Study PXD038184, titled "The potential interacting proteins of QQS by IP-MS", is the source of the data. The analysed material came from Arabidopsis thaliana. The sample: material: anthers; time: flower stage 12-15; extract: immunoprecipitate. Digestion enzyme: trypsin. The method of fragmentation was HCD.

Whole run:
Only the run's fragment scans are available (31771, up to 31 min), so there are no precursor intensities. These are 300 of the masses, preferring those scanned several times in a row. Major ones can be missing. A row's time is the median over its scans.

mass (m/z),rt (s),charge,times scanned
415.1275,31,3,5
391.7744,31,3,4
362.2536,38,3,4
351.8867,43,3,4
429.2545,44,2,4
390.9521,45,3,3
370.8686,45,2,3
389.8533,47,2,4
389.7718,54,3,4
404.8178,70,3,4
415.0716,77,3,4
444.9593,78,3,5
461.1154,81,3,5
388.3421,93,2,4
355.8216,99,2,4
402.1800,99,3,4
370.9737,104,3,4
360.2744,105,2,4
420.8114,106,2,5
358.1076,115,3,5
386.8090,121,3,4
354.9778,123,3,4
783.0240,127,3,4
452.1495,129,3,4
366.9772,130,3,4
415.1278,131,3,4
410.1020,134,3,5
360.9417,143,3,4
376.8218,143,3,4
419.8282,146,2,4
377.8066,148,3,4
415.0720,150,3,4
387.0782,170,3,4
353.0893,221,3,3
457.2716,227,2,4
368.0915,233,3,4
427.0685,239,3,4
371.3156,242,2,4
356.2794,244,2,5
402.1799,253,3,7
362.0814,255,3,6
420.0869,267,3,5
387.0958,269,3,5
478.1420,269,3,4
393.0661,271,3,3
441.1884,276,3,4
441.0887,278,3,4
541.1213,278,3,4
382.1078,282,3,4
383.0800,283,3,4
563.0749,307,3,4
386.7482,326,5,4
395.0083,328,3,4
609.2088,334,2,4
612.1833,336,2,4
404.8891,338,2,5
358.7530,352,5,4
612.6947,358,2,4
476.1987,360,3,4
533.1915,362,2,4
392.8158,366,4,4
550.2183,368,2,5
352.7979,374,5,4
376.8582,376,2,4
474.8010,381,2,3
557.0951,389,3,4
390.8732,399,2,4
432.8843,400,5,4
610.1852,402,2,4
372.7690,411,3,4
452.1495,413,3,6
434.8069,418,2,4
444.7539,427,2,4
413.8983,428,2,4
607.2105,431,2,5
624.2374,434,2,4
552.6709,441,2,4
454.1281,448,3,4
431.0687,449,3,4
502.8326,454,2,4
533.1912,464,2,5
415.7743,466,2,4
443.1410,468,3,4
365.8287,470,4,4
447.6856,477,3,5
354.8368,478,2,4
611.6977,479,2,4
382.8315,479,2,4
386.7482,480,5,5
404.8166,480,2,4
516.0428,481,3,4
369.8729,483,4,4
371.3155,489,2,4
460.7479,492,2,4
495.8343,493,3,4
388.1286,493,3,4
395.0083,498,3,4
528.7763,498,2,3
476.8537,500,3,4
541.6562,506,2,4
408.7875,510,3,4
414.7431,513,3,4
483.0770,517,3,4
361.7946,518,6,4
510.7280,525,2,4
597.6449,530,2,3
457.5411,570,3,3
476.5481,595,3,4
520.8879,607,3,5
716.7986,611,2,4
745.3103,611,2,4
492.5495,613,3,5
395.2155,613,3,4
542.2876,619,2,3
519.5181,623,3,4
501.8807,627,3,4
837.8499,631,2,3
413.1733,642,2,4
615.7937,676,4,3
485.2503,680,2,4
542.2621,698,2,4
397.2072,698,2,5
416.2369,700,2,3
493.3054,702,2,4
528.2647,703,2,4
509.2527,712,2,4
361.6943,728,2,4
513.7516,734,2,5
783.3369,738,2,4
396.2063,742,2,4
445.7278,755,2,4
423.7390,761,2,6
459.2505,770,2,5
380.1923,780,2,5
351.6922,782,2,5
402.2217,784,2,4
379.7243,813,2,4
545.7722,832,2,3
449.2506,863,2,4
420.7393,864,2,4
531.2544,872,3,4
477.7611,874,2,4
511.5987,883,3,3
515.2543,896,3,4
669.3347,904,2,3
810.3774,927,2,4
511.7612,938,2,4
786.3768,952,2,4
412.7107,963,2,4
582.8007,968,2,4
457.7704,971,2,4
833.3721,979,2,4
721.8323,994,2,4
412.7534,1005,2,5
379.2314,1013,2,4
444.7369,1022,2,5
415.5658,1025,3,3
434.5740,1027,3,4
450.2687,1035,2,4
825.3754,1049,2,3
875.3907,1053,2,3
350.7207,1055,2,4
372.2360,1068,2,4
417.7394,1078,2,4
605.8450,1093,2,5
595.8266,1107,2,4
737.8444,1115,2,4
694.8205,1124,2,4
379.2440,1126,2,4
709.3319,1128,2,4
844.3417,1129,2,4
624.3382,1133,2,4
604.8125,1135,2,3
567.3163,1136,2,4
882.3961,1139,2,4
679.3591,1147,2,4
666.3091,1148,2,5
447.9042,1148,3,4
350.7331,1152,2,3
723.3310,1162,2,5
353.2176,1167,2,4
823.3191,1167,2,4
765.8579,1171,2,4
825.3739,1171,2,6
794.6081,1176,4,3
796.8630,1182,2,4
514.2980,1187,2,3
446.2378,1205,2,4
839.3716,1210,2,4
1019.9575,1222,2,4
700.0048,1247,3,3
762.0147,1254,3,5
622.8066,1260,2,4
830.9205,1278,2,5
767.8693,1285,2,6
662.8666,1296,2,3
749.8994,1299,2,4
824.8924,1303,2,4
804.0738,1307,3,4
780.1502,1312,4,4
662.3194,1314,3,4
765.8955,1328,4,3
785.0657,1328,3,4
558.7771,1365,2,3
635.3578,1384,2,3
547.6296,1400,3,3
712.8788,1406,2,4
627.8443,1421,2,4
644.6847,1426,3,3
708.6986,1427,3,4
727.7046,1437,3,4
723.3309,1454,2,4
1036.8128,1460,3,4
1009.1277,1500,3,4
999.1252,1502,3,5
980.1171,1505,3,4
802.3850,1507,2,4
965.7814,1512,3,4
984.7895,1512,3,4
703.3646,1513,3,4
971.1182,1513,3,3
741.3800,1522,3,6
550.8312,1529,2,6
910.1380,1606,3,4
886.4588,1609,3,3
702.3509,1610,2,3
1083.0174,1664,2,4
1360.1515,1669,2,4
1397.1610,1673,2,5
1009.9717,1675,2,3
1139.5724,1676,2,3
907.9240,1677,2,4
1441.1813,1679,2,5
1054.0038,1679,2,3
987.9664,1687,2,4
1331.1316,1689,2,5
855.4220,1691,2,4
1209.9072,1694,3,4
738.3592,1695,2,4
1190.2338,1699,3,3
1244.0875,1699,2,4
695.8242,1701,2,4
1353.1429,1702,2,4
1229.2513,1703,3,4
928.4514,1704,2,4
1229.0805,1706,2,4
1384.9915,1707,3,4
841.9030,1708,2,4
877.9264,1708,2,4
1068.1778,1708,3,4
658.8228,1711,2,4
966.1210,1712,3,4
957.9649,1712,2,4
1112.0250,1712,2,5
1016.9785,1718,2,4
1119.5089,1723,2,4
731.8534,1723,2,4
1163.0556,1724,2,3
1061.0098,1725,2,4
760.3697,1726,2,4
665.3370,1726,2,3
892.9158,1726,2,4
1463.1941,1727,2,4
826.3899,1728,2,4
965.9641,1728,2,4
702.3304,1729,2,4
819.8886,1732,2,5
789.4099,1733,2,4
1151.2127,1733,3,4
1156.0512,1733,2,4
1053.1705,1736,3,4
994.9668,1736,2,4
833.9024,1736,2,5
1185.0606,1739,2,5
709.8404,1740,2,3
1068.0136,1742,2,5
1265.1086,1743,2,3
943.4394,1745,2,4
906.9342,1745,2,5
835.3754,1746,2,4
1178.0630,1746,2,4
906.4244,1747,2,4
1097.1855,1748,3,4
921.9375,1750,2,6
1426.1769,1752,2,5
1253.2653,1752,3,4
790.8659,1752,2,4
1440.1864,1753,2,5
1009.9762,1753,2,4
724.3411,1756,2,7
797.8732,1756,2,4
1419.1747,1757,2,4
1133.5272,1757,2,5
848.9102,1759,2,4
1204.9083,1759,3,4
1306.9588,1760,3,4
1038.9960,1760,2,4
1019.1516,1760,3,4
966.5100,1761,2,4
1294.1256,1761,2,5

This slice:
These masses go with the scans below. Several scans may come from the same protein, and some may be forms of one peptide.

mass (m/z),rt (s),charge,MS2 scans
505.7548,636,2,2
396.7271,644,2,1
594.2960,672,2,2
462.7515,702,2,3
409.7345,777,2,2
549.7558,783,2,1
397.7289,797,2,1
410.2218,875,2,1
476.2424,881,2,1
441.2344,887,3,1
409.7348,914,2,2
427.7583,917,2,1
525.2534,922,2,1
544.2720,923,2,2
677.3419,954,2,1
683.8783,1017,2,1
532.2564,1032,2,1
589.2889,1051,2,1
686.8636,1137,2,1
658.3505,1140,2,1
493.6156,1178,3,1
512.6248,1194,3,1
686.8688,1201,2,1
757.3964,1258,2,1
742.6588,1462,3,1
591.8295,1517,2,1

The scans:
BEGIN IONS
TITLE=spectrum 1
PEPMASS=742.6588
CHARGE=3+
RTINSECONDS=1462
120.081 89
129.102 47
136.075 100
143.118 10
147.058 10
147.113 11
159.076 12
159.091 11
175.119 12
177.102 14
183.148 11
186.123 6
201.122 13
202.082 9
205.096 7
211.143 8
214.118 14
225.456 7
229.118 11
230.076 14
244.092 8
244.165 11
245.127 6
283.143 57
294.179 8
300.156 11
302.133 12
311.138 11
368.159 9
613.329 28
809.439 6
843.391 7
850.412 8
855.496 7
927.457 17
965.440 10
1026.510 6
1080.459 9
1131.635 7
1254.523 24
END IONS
Peak identities: 147.113 (y(1)), 294.179 (y(2)), 850.412 (y(7)), 965.440 (y(8)), 1080.459 (y(9)), 1254.523 (y(10)), 311.138 (b(2)), 368.159 (b(3)), 129.102 (y(1)-H2O), 283.143 (a(2)), 159.076 (internal TG), 177.102 (internal GF-CO), 205.096 (internal GF), 244.092 (internal QD), 120.081 (imm F), 136.075 (imm Y)
Best candidate: FYGFQDTIC(pam)DDTGNHFFK
ID confidence: 0.40
Runners-up: none

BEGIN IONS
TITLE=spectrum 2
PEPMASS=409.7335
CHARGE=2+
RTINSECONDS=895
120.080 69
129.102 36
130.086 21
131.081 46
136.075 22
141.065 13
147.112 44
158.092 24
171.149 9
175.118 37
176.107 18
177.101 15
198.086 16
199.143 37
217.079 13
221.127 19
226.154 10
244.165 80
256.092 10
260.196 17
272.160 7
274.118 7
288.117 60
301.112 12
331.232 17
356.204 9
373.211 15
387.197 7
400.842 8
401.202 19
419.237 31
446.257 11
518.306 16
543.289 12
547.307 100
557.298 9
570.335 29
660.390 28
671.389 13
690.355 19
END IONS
Peak identities: 147.112 (y(1)), 260.196 (y(2)), 331.232 (y(3)), 446.257 (y(4)), 547.307 (y(5)), 660.390 (y(6)), 272.160 (b(2)), 373.211 (b(3)), 129.102 (y(1)-H2O), 130.086 (y(1)-NH3), 131.081 (a(1)), 244.165 (a(2)), 288.117 (internal TDA), 401.202 (internal LTDA)
Best candidate: (cam)-TLTDAIK
ID confidence: 0.85
Runners-up: none

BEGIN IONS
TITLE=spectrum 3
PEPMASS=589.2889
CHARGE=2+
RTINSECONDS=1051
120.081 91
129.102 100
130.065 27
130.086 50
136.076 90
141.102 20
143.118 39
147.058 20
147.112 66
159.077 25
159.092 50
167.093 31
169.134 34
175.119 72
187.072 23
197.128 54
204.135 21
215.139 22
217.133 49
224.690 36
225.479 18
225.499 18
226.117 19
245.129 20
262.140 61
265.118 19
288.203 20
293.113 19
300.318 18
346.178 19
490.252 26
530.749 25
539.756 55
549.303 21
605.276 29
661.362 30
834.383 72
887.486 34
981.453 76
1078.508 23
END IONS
Peak identities: 147.112 (y(1)), 262.140 (y(2)), 490.252 (y(4)), 605.276 (y(5)), 834.383 (y(7)), 981.453 (y(8)), 1078.508 (y(9)), 539.756 (y(9)++), 197.128 (b(2)), 129.102 (y(1)-H2O), 130.086 (y(1)-NH3), 530.749 (y(9)-H2O++), 169.134 (a(2)), 217.133 (internal PF-CO), 245.129 (internal PF), 346.178 (internal PFT), 120.081 (imm F)
Best candidate: VPFTQDIDDK
ID confidence: 0.99
Runners-up: none

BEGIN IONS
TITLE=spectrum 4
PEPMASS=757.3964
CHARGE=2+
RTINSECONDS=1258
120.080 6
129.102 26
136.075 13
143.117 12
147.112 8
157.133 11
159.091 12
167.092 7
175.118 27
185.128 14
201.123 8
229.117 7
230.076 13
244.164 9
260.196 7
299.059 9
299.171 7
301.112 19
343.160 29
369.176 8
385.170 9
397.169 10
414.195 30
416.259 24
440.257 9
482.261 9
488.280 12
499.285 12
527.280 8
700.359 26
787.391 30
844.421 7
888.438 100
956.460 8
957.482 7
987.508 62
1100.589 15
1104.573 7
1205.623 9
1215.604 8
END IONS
Peak identities: 175.118 (y(1)), 488.280 (y(4)), 700.359 (y(6)), 787.391 (y(7)), 888.438 (y(8)), 987.508 (y(9)), 1100.589 (y(10)), 185.128 (b(2)), 299.171 (b(3)), 414.195 (b(4)), 527.280 (b(5)), 397.169 (b(4)-NH3), 157.133 (a(2)), 499.285 (a(5)), 201.123 (internal VT), 229.117 (internal DL), 230.076 (internal ND), 301.112 (internal AND), 343.160 (internal NDL)
Best candidate: LANDLVTSPDELAR
ID confidence: 0.99
Runners-up: none

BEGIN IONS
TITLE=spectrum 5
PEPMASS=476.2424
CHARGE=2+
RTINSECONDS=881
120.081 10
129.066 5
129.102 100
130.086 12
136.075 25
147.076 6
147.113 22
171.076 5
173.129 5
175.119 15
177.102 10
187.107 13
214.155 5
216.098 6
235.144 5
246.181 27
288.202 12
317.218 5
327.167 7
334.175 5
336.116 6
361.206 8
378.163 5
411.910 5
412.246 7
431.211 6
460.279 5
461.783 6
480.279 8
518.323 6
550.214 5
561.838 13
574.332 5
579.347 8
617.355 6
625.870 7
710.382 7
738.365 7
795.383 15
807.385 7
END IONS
Peak identities: 147.113 (y(1)), 246.181 (y(2)), 361.206 (y(3)), 460.279 (y(4)), 738.365 (y(6)), 795.383 (y(7)), 130.086 (y(1)-NH3), 129.102 (a(1)), 336.116 (internal GDY), 378.163 (internal DYV), 136.075 (imm Y)
Best candidate: (cam)-VGDYVDVK
ID confidence: 0.85
Runners-up: none

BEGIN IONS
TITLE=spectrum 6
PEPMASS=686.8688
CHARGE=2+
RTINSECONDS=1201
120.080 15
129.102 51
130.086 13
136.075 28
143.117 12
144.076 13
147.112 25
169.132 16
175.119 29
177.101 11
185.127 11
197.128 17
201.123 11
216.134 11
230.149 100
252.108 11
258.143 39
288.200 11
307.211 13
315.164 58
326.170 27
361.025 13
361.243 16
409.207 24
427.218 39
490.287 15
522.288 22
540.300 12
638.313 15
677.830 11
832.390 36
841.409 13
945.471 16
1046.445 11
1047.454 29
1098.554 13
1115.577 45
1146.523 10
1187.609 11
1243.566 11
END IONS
Peak identities: 147.112 (y(1)), 638.313 (y(5)), 832.390 (y(7)), 945.471 (y(8)), 1115.577 (y(10)), 258.143 (b(2)), 315.164 (b(3)), 1098.554 (b(10)), 129.102 (y(1)-H2O), 130.086 (y(1)-NH3), 230.149 (a(2)), 120.080 (imm F)
Best candidate: (cam)-SIGLIGHTFDQK
ID confidence: 0.25
Runners-up: none

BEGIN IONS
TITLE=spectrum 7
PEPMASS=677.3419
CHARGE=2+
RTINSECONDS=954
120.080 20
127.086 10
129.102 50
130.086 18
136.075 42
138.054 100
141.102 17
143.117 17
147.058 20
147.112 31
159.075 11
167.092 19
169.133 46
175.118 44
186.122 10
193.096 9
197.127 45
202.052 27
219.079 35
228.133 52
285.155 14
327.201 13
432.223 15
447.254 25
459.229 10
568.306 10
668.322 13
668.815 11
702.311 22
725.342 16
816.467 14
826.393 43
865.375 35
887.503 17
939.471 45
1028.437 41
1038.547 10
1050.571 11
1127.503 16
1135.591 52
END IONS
Peak identities: 147.112 (y(1)), 447.254 (y(5)), 725.342 (y(7)), 826.393 (y(8)), 939.471 (y(9)), 1038.547 (y(10)), 1135.591 (y(11)), 568.306 (y(11)++), 219.079 (b(2)), 129.102 (y(1)-H2O), 130.086 (y(1)-NH3), 668.322 (p-H2O++), 668.815 (p-NH3++), 136.075 (imm Y)
Best candidate: AM(ox)PVITYDGTAAK
ID confidence: 0.99
Runners-up: none

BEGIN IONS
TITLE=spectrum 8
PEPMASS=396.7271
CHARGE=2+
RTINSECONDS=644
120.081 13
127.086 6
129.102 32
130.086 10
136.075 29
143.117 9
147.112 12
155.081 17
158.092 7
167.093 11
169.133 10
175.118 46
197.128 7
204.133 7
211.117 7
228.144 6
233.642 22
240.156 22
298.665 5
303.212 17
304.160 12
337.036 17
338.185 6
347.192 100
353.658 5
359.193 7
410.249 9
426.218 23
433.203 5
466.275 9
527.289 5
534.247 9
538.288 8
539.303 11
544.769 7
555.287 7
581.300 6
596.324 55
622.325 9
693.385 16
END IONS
Peak identities: 175.118 (y(1)), 426.218 (y(3)), 539.303 (y(4)), 596.324 (y(5)), 298.665 (y(5)++), 347.192 (y(6)++), 197.128 (b(2)), 158.092 (y(1)-NH3), 169.133 (a(2)), 127.086 (internal PG-CO), 155.081 (internal PG)
Best candidate: VPGIGH(cam)R
ID confidence: 0.75
Runners-up: none

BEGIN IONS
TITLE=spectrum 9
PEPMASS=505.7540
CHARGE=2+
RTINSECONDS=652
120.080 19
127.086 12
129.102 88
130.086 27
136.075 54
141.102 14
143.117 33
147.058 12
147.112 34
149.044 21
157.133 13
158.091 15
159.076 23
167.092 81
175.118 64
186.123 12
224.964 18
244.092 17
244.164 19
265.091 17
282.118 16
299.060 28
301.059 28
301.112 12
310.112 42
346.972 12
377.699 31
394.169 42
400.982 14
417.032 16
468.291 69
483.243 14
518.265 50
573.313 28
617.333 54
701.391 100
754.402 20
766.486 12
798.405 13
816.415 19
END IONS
Peak identities: 175.118 (y(1)), 518.265 (y(4)), 617.333 (y(5)), 377.699 (y(6)++), 394.169 (b(3)), 158.091 (y(1)-NH3)
Best candidate: (fo)-VEHVQQSR
ID confidence: 0.85
Runners-up: none

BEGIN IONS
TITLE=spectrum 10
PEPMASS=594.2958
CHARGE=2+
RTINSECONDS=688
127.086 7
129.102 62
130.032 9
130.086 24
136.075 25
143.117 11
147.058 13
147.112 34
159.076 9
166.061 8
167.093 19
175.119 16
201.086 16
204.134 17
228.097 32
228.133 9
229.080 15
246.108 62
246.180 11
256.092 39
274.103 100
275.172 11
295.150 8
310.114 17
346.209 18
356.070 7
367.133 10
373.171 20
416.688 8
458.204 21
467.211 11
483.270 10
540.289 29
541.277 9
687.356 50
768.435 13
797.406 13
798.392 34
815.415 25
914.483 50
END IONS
Peak identities: 147.112 (y(1)), 275.172 (y(3)), 346.209 (y(4)), 483.270 (y(5)), 540.289 (y(6)), 687.356 (y(7)), 815.415 (y(8)), 914.483 (y(9)), 274.103 (b(2)), 373.171 (b(3)), 129.102 (y(1)-H2O), 130.086 (y(1)-NH3), 798.392 (y(8)-NH3), 256.092 (b(2)-H2O), 246.108 (a(2)), 228.133 (internal VQ)
Best candidate: (cam)-SEVQFGHAGAK
ID confidence: 0.60
Runners-up: SE(cam)VQFGHAGAK (0.15)

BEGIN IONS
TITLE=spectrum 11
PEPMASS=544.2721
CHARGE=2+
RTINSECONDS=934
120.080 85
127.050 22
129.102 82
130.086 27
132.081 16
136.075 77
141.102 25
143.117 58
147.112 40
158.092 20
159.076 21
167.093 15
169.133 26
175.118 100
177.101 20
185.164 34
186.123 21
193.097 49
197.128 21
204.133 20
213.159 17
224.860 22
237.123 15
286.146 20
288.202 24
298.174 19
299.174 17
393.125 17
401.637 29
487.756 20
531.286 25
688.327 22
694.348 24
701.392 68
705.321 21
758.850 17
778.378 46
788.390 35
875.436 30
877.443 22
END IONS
Peak identities: 175.118 (y(1)), 788.390 (y(7)), 158.092 (y(1)-NH3), 159.076 (a(2))
Best candidate: DAIAD(cam)GIEAR
ID confidence: 0.20
Runners-up: DAIADGIE(cam)AR (0.15); IEGDEGQAIR (0.05)

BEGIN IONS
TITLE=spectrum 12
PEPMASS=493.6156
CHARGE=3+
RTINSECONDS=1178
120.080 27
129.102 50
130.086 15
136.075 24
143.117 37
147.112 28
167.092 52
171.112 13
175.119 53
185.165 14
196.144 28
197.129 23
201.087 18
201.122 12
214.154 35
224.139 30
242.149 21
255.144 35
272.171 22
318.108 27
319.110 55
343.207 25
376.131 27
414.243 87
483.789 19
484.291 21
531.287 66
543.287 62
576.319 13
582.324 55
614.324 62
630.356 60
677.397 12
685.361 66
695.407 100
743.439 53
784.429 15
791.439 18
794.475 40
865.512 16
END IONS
Peak identities: 175.119 (y(1)), 272.171 (y(2)), 343.207 (y(3)), 414.243 (y(4)), 543.287 (y(5)), 614.324 (y(6)), 685.361 (y(7)), 784.429 (y(8)), 582.324 (b(6)), 695.407 (b(7)), 794.475 (b(8)), 865.512 (b(9)), 255.144 (y(2)-NH3), 677.397 (b(7)-H2O), 143.117 (internal GL-CO), 171.112 (internal GL), 201.087 (internal AE), 242.149 (internal VAA)
Best candidate: KGLDPALVAAEAAPR
ID confidence: 0.99
Runners-up: none

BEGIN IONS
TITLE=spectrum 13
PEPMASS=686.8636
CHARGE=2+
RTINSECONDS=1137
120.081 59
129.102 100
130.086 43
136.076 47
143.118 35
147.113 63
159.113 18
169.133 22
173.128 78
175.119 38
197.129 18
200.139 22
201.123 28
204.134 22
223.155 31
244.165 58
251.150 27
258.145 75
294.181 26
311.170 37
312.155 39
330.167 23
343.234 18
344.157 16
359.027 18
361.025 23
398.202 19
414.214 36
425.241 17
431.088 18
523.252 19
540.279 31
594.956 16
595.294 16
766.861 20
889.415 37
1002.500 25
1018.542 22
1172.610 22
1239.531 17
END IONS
Peak identities: 147.113 (y(1)), 889.415 (y(7)), 1002.500 (y(8)), 1172.610 (y(10)), 201.123 (b(2)), 258.145 (b(3)), 129.102 (y(1)-H2O), 130.086 (y(1)-NH3), 173.128 (a(2)), 120.081 (imm F)
Best candidate: SIGLIGH(cam)TFDQK
ID confidence: 0.25
Runners-up: SIGLIGHTFD(cam)QK (0.10)

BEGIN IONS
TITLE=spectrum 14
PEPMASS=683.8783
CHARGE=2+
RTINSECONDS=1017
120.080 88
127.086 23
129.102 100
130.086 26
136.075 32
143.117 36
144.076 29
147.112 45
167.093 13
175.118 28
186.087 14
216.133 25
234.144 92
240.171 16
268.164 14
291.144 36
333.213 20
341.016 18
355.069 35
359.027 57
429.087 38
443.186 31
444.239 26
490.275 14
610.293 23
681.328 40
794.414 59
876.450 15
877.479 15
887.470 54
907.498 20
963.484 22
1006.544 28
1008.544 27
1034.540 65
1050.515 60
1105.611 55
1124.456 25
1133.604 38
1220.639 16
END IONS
Peak identities: 147.112 (y(1)), 234.144 (y(2)), 333.213 (y(3)), 877.479 (y(9)), 490.275 (b(3)), 887.470 (b(8)), 444.239 (b(8)++), 1034.540 (b(9)), 1133.604 (b(10)), 1220.639 (b(11)), 129.102 (y(1)-H2O), 130.086 (y(1)-NH3), 216.133 (y(2)-H2O), 143.117 (a(1)), 1006.544 (a(9)), 1105.611 (a(10)), 120.080 (imm F), 136.075 (imm Y)
Best candidate: (cam)-LYRPGSVGFVSK
ID confidence: 0.35
Runners-up: none

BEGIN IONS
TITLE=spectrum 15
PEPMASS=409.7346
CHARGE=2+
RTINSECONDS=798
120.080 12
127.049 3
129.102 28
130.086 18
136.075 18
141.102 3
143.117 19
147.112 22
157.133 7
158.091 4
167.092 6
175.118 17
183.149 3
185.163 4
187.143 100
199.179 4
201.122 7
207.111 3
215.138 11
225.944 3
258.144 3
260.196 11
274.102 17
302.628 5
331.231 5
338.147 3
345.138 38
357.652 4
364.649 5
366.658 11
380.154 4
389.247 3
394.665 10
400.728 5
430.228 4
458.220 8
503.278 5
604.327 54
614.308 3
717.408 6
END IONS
The same precursor as scan 2, but 2 min earlier. A modification may sit on another residue here, which would move the fragments between the two sites. Recurring here: that scan's y(1), y(2) and y(3).
Peak identities: 147.112 (y(1)), 260.196 (y(2)), 331.231 (y(3)), 503.278 (y(4)), 604.327 (y(5)), 717.408 (y(6)), 215.138 (b(2)), 129.102 (y(1)-H2O), 130.086 (y(1)-NH3), 187.143 (a(2)), 400.728 (p-H2O++), 274.102 (internal TD(cam)), 345.138 (internal TD(cam)A), 458.220 (internal LTD(cam)A)
Best candidate: TLTD(cam)AIK
ID confidence: 0.90
Runners-up: none

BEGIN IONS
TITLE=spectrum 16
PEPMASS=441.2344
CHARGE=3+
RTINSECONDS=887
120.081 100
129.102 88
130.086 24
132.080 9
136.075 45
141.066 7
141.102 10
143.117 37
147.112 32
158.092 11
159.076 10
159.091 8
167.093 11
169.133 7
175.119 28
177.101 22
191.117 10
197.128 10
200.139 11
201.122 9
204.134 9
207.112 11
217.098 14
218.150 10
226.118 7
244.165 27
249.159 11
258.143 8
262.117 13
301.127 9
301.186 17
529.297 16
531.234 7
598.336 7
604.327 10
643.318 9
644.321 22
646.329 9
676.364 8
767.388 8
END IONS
Peak identities: 147.112 (y(1)), 218.150 (y(2)), 529.297 (y(5)), 262.117 (b(2)), 129.102 (y(1)-H2O), 130.086 (y(1)-NH3), 200.139 (y(2)-H2O), 201.122 (y(2)-NH3), 120.081 (imm F)
Best candidate: FNAFANKPDVAK
ID confidence: 0.90
Runners-up: none

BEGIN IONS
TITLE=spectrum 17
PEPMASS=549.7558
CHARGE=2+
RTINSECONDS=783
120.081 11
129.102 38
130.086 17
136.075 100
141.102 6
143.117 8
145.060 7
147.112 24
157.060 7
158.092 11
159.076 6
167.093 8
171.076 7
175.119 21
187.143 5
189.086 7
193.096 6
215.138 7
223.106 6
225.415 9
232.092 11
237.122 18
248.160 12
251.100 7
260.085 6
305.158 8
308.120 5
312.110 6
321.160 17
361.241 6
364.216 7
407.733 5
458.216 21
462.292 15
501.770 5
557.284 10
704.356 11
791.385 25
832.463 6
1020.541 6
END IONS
Peak identities: 147.112 (y(1)), 321.160 (y(2)), 458.216 (y(3)), 557.284 (y(4)), 704.356 (y(5)), 791.385 (y(6)), 145.060 (b(2)), 308.120 (b(3)), 129.102 (y(1)-H2O), 130.086 (y(1)-NH3), 223.106 (internal YS-CO), 251.100 (internal YS), 312.110 (internal HC(pam)), 120.081 (imm F), 136.075 (imm Y)
Best candidate: SGYSFVHC(pam)K
ID confidence: 0.90
Runners-up: none

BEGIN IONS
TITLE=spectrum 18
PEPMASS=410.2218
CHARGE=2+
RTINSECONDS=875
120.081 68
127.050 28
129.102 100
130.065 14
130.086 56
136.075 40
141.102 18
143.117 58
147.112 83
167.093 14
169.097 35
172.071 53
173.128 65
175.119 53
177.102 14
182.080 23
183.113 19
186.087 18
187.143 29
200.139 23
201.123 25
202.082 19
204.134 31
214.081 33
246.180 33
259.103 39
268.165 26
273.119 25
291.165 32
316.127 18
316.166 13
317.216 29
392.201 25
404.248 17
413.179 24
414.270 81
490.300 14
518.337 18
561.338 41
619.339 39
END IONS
Peak identities: 147.112 (y(1)), 246.180 (y(2)), 317.216 (y(3)), 414.270 (y(4)), 561.338 (y(5)), 259.103 (b(2)), 129.102 (y(1)-H2O), 130.086 (y(1)-NH3), 268.165 (internal PAV), 316.166 (internal FPA), 120.081 (imm F)
Best candidate: (cam)-SNFPAVK
ID confidence: 0.70
Runners-up: none

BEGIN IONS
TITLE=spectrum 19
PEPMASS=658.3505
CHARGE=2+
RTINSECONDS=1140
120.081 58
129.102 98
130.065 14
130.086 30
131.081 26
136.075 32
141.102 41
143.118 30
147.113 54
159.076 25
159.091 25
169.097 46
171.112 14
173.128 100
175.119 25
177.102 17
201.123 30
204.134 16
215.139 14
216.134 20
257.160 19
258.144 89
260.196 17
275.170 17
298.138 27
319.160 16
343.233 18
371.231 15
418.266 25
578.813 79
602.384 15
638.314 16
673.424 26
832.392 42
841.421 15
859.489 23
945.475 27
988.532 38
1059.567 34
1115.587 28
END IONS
Peak identities: 147.113 (y(1)), 275.170 (y(2)), 638.314 (y(5)), 832.392 (y(7)), 945.475 (y(8)), 1115.587 (y(10)), 201.123 (b(2)), 258.144 (b(3)), 371.231 (b(4)), 129.102 (y(1)-H2O), 130.086 (y(1)-NH3), 257.160 (y(2)-H2O), 173.128 (a(2)), 343.233 (a(4)), 120.081 (imm F)
Best candidate: SIGLIGHTFDQK
ID confidence: 0.99
Runners-up: none

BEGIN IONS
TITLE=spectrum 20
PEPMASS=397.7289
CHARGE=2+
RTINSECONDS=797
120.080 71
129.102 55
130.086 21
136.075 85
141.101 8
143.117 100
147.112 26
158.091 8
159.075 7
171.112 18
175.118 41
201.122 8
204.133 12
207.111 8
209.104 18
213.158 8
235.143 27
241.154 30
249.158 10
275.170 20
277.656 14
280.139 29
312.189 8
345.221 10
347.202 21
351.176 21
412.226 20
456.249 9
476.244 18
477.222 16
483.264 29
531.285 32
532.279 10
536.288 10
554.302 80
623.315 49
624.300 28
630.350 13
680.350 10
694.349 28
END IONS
Peak identities: 147.112 (y(1)), 204.133 (y(2)), 275.170 (y(3)), 412.226 (y(4)), 483.264 (y(5)), 554.302 (y(6)), 277.656 (y(6)++), 241.154 (b(2)), 312.189 (b(3)), 129.102 (y(1)-H2O), 130.086 (y(1)-NH3), 213.158 (a(2)), 280.139 (internal AAH), 351.176 (internal AAHA)
Best candidate: (fo)-VIAAHAGK
ID confidence: 0.80
Runners-up: none

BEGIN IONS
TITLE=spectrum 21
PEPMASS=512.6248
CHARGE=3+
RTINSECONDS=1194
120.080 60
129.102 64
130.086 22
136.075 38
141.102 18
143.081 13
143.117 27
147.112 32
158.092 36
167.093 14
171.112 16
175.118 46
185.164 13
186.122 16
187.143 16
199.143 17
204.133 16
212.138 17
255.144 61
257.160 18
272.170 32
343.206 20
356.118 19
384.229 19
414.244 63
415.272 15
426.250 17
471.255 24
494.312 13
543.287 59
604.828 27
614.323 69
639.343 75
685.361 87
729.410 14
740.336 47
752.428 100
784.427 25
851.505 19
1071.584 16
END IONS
Against scan 12, the neutral mass is about 57.03 Da heavier. Recurring here: that scan's y(1), y(2), y(3), y(4), y(5), y(6), y(7) and y(8). Moved by the same mass: scan 12's b(6) to 639.343, b(7) to 752.428.
Peak identities: 175.118 (y(1)), 272.170 (y(2)), 343.206 (y(3)), 414.244 (y(4)), 543.287 (y(5)), 614.323 (y(6)), 685.361 (y(7)), 784.427 (y(8)), 186.122 (b(2)), 471.255 (b(4)), 639.343 (b(6)), 752.428 (b(7)), 426.250 (b(8)++), 158.092 (y(1)-NH3), 255.144 (y(2)-NH3), 141.102 (b(3)-H2O++), 143.081 (internal AA), 143.117 (internal GL-CO), 171.112 (internal GL)
Best candidate: KGLD(cam)PALVAAEAAPR
ID confidence: 0.55
Runners-up: (cam)-KGLDPALVAAEAAPR (0.15)

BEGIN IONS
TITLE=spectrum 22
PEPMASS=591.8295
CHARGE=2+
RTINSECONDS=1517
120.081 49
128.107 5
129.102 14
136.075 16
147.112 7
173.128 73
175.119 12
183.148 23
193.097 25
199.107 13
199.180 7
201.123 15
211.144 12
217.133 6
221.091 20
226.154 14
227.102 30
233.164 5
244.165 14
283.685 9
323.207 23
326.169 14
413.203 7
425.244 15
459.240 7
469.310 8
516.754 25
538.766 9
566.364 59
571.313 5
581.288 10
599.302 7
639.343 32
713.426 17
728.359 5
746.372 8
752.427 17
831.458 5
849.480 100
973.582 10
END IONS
Peak identities: 175.119 (y(1)), 639.343 (y(5)), 752.427 (y(6)), 849.480 (y(7)), 425.244 (y(7)++), 221.091 (b(2)), 193.097 (a(2)), 136.075 (imm Y)
Best candidate: GYIPLSTYLR
ID confidence: 0.99
Runners-up: none

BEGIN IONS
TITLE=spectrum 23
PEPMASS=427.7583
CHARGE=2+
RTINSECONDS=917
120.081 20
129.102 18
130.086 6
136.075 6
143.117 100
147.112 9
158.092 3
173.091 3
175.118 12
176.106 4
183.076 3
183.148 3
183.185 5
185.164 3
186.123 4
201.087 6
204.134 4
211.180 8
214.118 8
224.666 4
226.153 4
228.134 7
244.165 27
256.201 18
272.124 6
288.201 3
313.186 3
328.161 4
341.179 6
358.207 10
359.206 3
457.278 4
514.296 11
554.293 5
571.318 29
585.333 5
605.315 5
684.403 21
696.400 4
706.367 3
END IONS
Peak identities: 147.112 (y(1)), 244.165 (y(2)), 358.207 (y(3)), 457.278 (y(4)), 571.318 (y(5)), 684.403 (y(6)), 129.102 (y(1)-H2O), 130.086 (y(1)-NH3), 226.153 (y(2)-H2O), 341.179 (y(3)-NH3), 554.293 (y(5)-NH3), 143.117 (a(1)), 256.201 (a(2)), 186.123 (internal NV-CO), 214.118 (internal NV), 228.134 (internal IN), 328.161 (internal NVN)
Best candidate: (cam)-IINVNPK
ID confidence: 0.90
Runners-up: none

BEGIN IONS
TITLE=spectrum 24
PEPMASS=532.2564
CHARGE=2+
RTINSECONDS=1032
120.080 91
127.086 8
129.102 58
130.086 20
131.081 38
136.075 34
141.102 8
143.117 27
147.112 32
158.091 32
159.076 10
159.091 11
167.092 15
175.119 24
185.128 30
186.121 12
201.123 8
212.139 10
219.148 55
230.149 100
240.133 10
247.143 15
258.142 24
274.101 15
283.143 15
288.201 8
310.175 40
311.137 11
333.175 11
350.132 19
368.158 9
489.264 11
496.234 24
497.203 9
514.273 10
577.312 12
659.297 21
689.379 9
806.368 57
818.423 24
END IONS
Peak identities: 147.112 (y(1)), 310.175 (y(2)), 496.234 (y(4)), 659.297 (y(5)), 806.368 (y(6)), 159.076 (b(1)), 258.142 (b(2)), 129.102 (y(1)-H2O), 130.086 (y(1)-NH3), 240.133 (b(2)-H2O), 131.081 (a(1)), 230.149 (a(2)), 219.148 (internal VF-CO), 247.143 (internal VF), 283.143 (internal FY-CO), 311.137 (internal FY), 350.132 (internal YGE), 368.158 (internal FYG), 497.203 (internal FYGE), 120.080 (imm F), 136.075 (imm Y)
Best candidate: (cam)-TVFYGEYK
ID confidence: 0.85
Runners-up: none

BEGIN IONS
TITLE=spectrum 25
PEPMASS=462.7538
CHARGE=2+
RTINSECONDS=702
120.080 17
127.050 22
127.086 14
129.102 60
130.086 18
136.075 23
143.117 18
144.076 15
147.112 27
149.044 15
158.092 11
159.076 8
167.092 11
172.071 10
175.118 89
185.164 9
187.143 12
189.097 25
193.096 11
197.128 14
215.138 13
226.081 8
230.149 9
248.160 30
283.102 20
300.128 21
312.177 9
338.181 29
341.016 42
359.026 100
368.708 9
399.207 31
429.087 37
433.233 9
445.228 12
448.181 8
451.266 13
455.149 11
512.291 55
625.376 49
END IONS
Peak identities: 175.118 (y(1)), 312.177 (y(2)), 399.207 (y(3)), 512.291 (y(4)), 625.376 (y(5)), 172.071 (b(1)), 300.128 (b(2)), 158.092 (y(1)-NH3), 368.708 (y(6)-NH3++), 283.102 (b(2)-NH3), 144.076 (a(1)), 338.181 (internal LSH), 451.266 (internal LLSH)
Best candidate: (cam)-NQLLSHR
ID confidence: 0.85
Runners-up: none

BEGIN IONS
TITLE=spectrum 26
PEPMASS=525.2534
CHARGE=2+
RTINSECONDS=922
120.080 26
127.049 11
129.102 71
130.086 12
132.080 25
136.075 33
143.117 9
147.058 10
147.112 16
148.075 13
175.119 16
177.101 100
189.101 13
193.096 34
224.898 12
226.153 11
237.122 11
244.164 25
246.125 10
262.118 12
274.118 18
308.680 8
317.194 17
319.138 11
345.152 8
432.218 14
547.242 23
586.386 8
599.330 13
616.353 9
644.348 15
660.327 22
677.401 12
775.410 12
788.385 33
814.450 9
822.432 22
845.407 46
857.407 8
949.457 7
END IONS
Peak identities: 175.119 (y(1)), 317.194 (y(3)), 432.218 (y(4)), 547.242 (y(5)), 660.327 (y(6)), 788.385 (y(8)), 845.407 (y(9)), 262.118 (b(2)), 319.138 (b(3)), 177.101 (a(1)), 120.080 (imm F)
Best candidate: (cam)-FGGAIDDAAR
ID confidence: 0.85
Runners-up: none

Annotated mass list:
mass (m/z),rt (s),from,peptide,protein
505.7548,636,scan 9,(fo)-VEHVQQSR,RPL21A (or a close relative)
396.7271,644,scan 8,VPGIGH(cam)R (uncertain),"ACLB-1 (or a close relative), if the peptide is right"
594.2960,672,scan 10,(cam)-SEVQFGHAGAK (uncertain),"ACLB-1 (or a close relative), if the peptide is right"
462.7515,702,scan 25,(cam)-NQLLSHR,YMF19
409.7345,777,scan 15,TLTD(cam)AIK,PPME1 (or a close relative)
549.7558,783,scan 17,SGYSFVHC(pam)K,PPME1 (or a close relative)
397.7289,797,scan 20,(fo)-VIAAHAGK (uncertain),"PPME1 (or a close relative), if the peptide is right"
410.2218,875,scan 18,(cam)-SNFPAVK (uncertain),"ACLB-1, if the peptide is right"
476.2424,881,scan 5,(cam)-VGDYVDVK,RPL21A (or a close relative)
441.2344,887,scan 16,FNAFANKPDVAK,BGLU20
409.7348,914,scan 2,(cam)-TLTDAIK,PPME1 (or a close relative)
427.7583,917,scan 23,(cam)-IINVNPK,PPME1 (or a close relative)
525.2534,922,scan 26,(cam)-FGGAIDDAAR,ACLB-1 (or a close relative)
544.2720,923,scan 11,DAIAD(cam)GIEAR (only a guess),"ALAAT1, if the peptide is right"
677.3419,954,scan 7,AM(ox)PVITYDGTAAK,PPME1 (or a close relative)
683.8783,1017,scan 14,(cam)-LYRPGSVGFVSK (only a guess),"ACLB-1 (or a close relative), if the peptide is right"
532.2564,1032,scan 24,(cam)-TVFYGEYK,PPME1 (or a close relative)
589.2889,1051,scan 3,VPFTQDIDDK,PPME1 (or a close relative)
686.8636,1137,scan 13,SIGLIGH(cam)TFDQK (only a guess),"ACLB-1 (or a close relative), if the peptide is right"
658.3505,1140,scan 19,SIGLIGHTFDQK,ACLB-1 (or a close relative)
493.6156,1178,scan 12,KGLDPALVAAEAAPR,PPME1 (or a close relative)
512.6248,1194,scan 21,KGLD(cam)PALVAAEAAPR (uncertain),"PPME1 (or a close relative), if the peptide is right"
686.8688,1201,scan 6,(cam)-SIGLIGHTFDQK (only a guess),"ACLB-1 (or a close relative), if the peptide is right"
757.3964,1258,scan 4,LANDLVTSPDELAR,TPS10
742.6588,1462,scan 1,FYGFQDTIC(pam)DDTGNHFFK (only a guess),"PPME1 (or a close relative), if the peptide is right"
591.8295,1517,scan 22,GYIPLSTYLR,RPL21A (or a close relative)

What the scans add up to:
- Scans 2, 3, 7, 12, 15, 17, 23 and 24: 7 peptides of Pectinesterase PPME1 (PPME1, Q84WM7). These scans cover residues 51-72, 78-84, 124-136, 255-263, 310-317 and 329-338 of its 361 residues. Each could also come from a close relative. Scans 1, 20 and 21 may belong here too.
- Scans 5, 9 and 22: 3 peptides of Large ribosomal subunit protein eL21z/eL21y (RPL21A, Q43291). These scans cover residues 23-32, 36-43 and 93-100 of its 164 residues. Each could also come from a close relative.
- Scans 19 and 26: 2 peptides of ATP-citrate synthase beta chain protein 1 (ACLB-1, Q9C522). These scans cover residues 448-457 and 579-590 of its 608 residues. Each could also come from a close relative. Scans 6, 8, 10, 13, 14 and 18 may belong here too.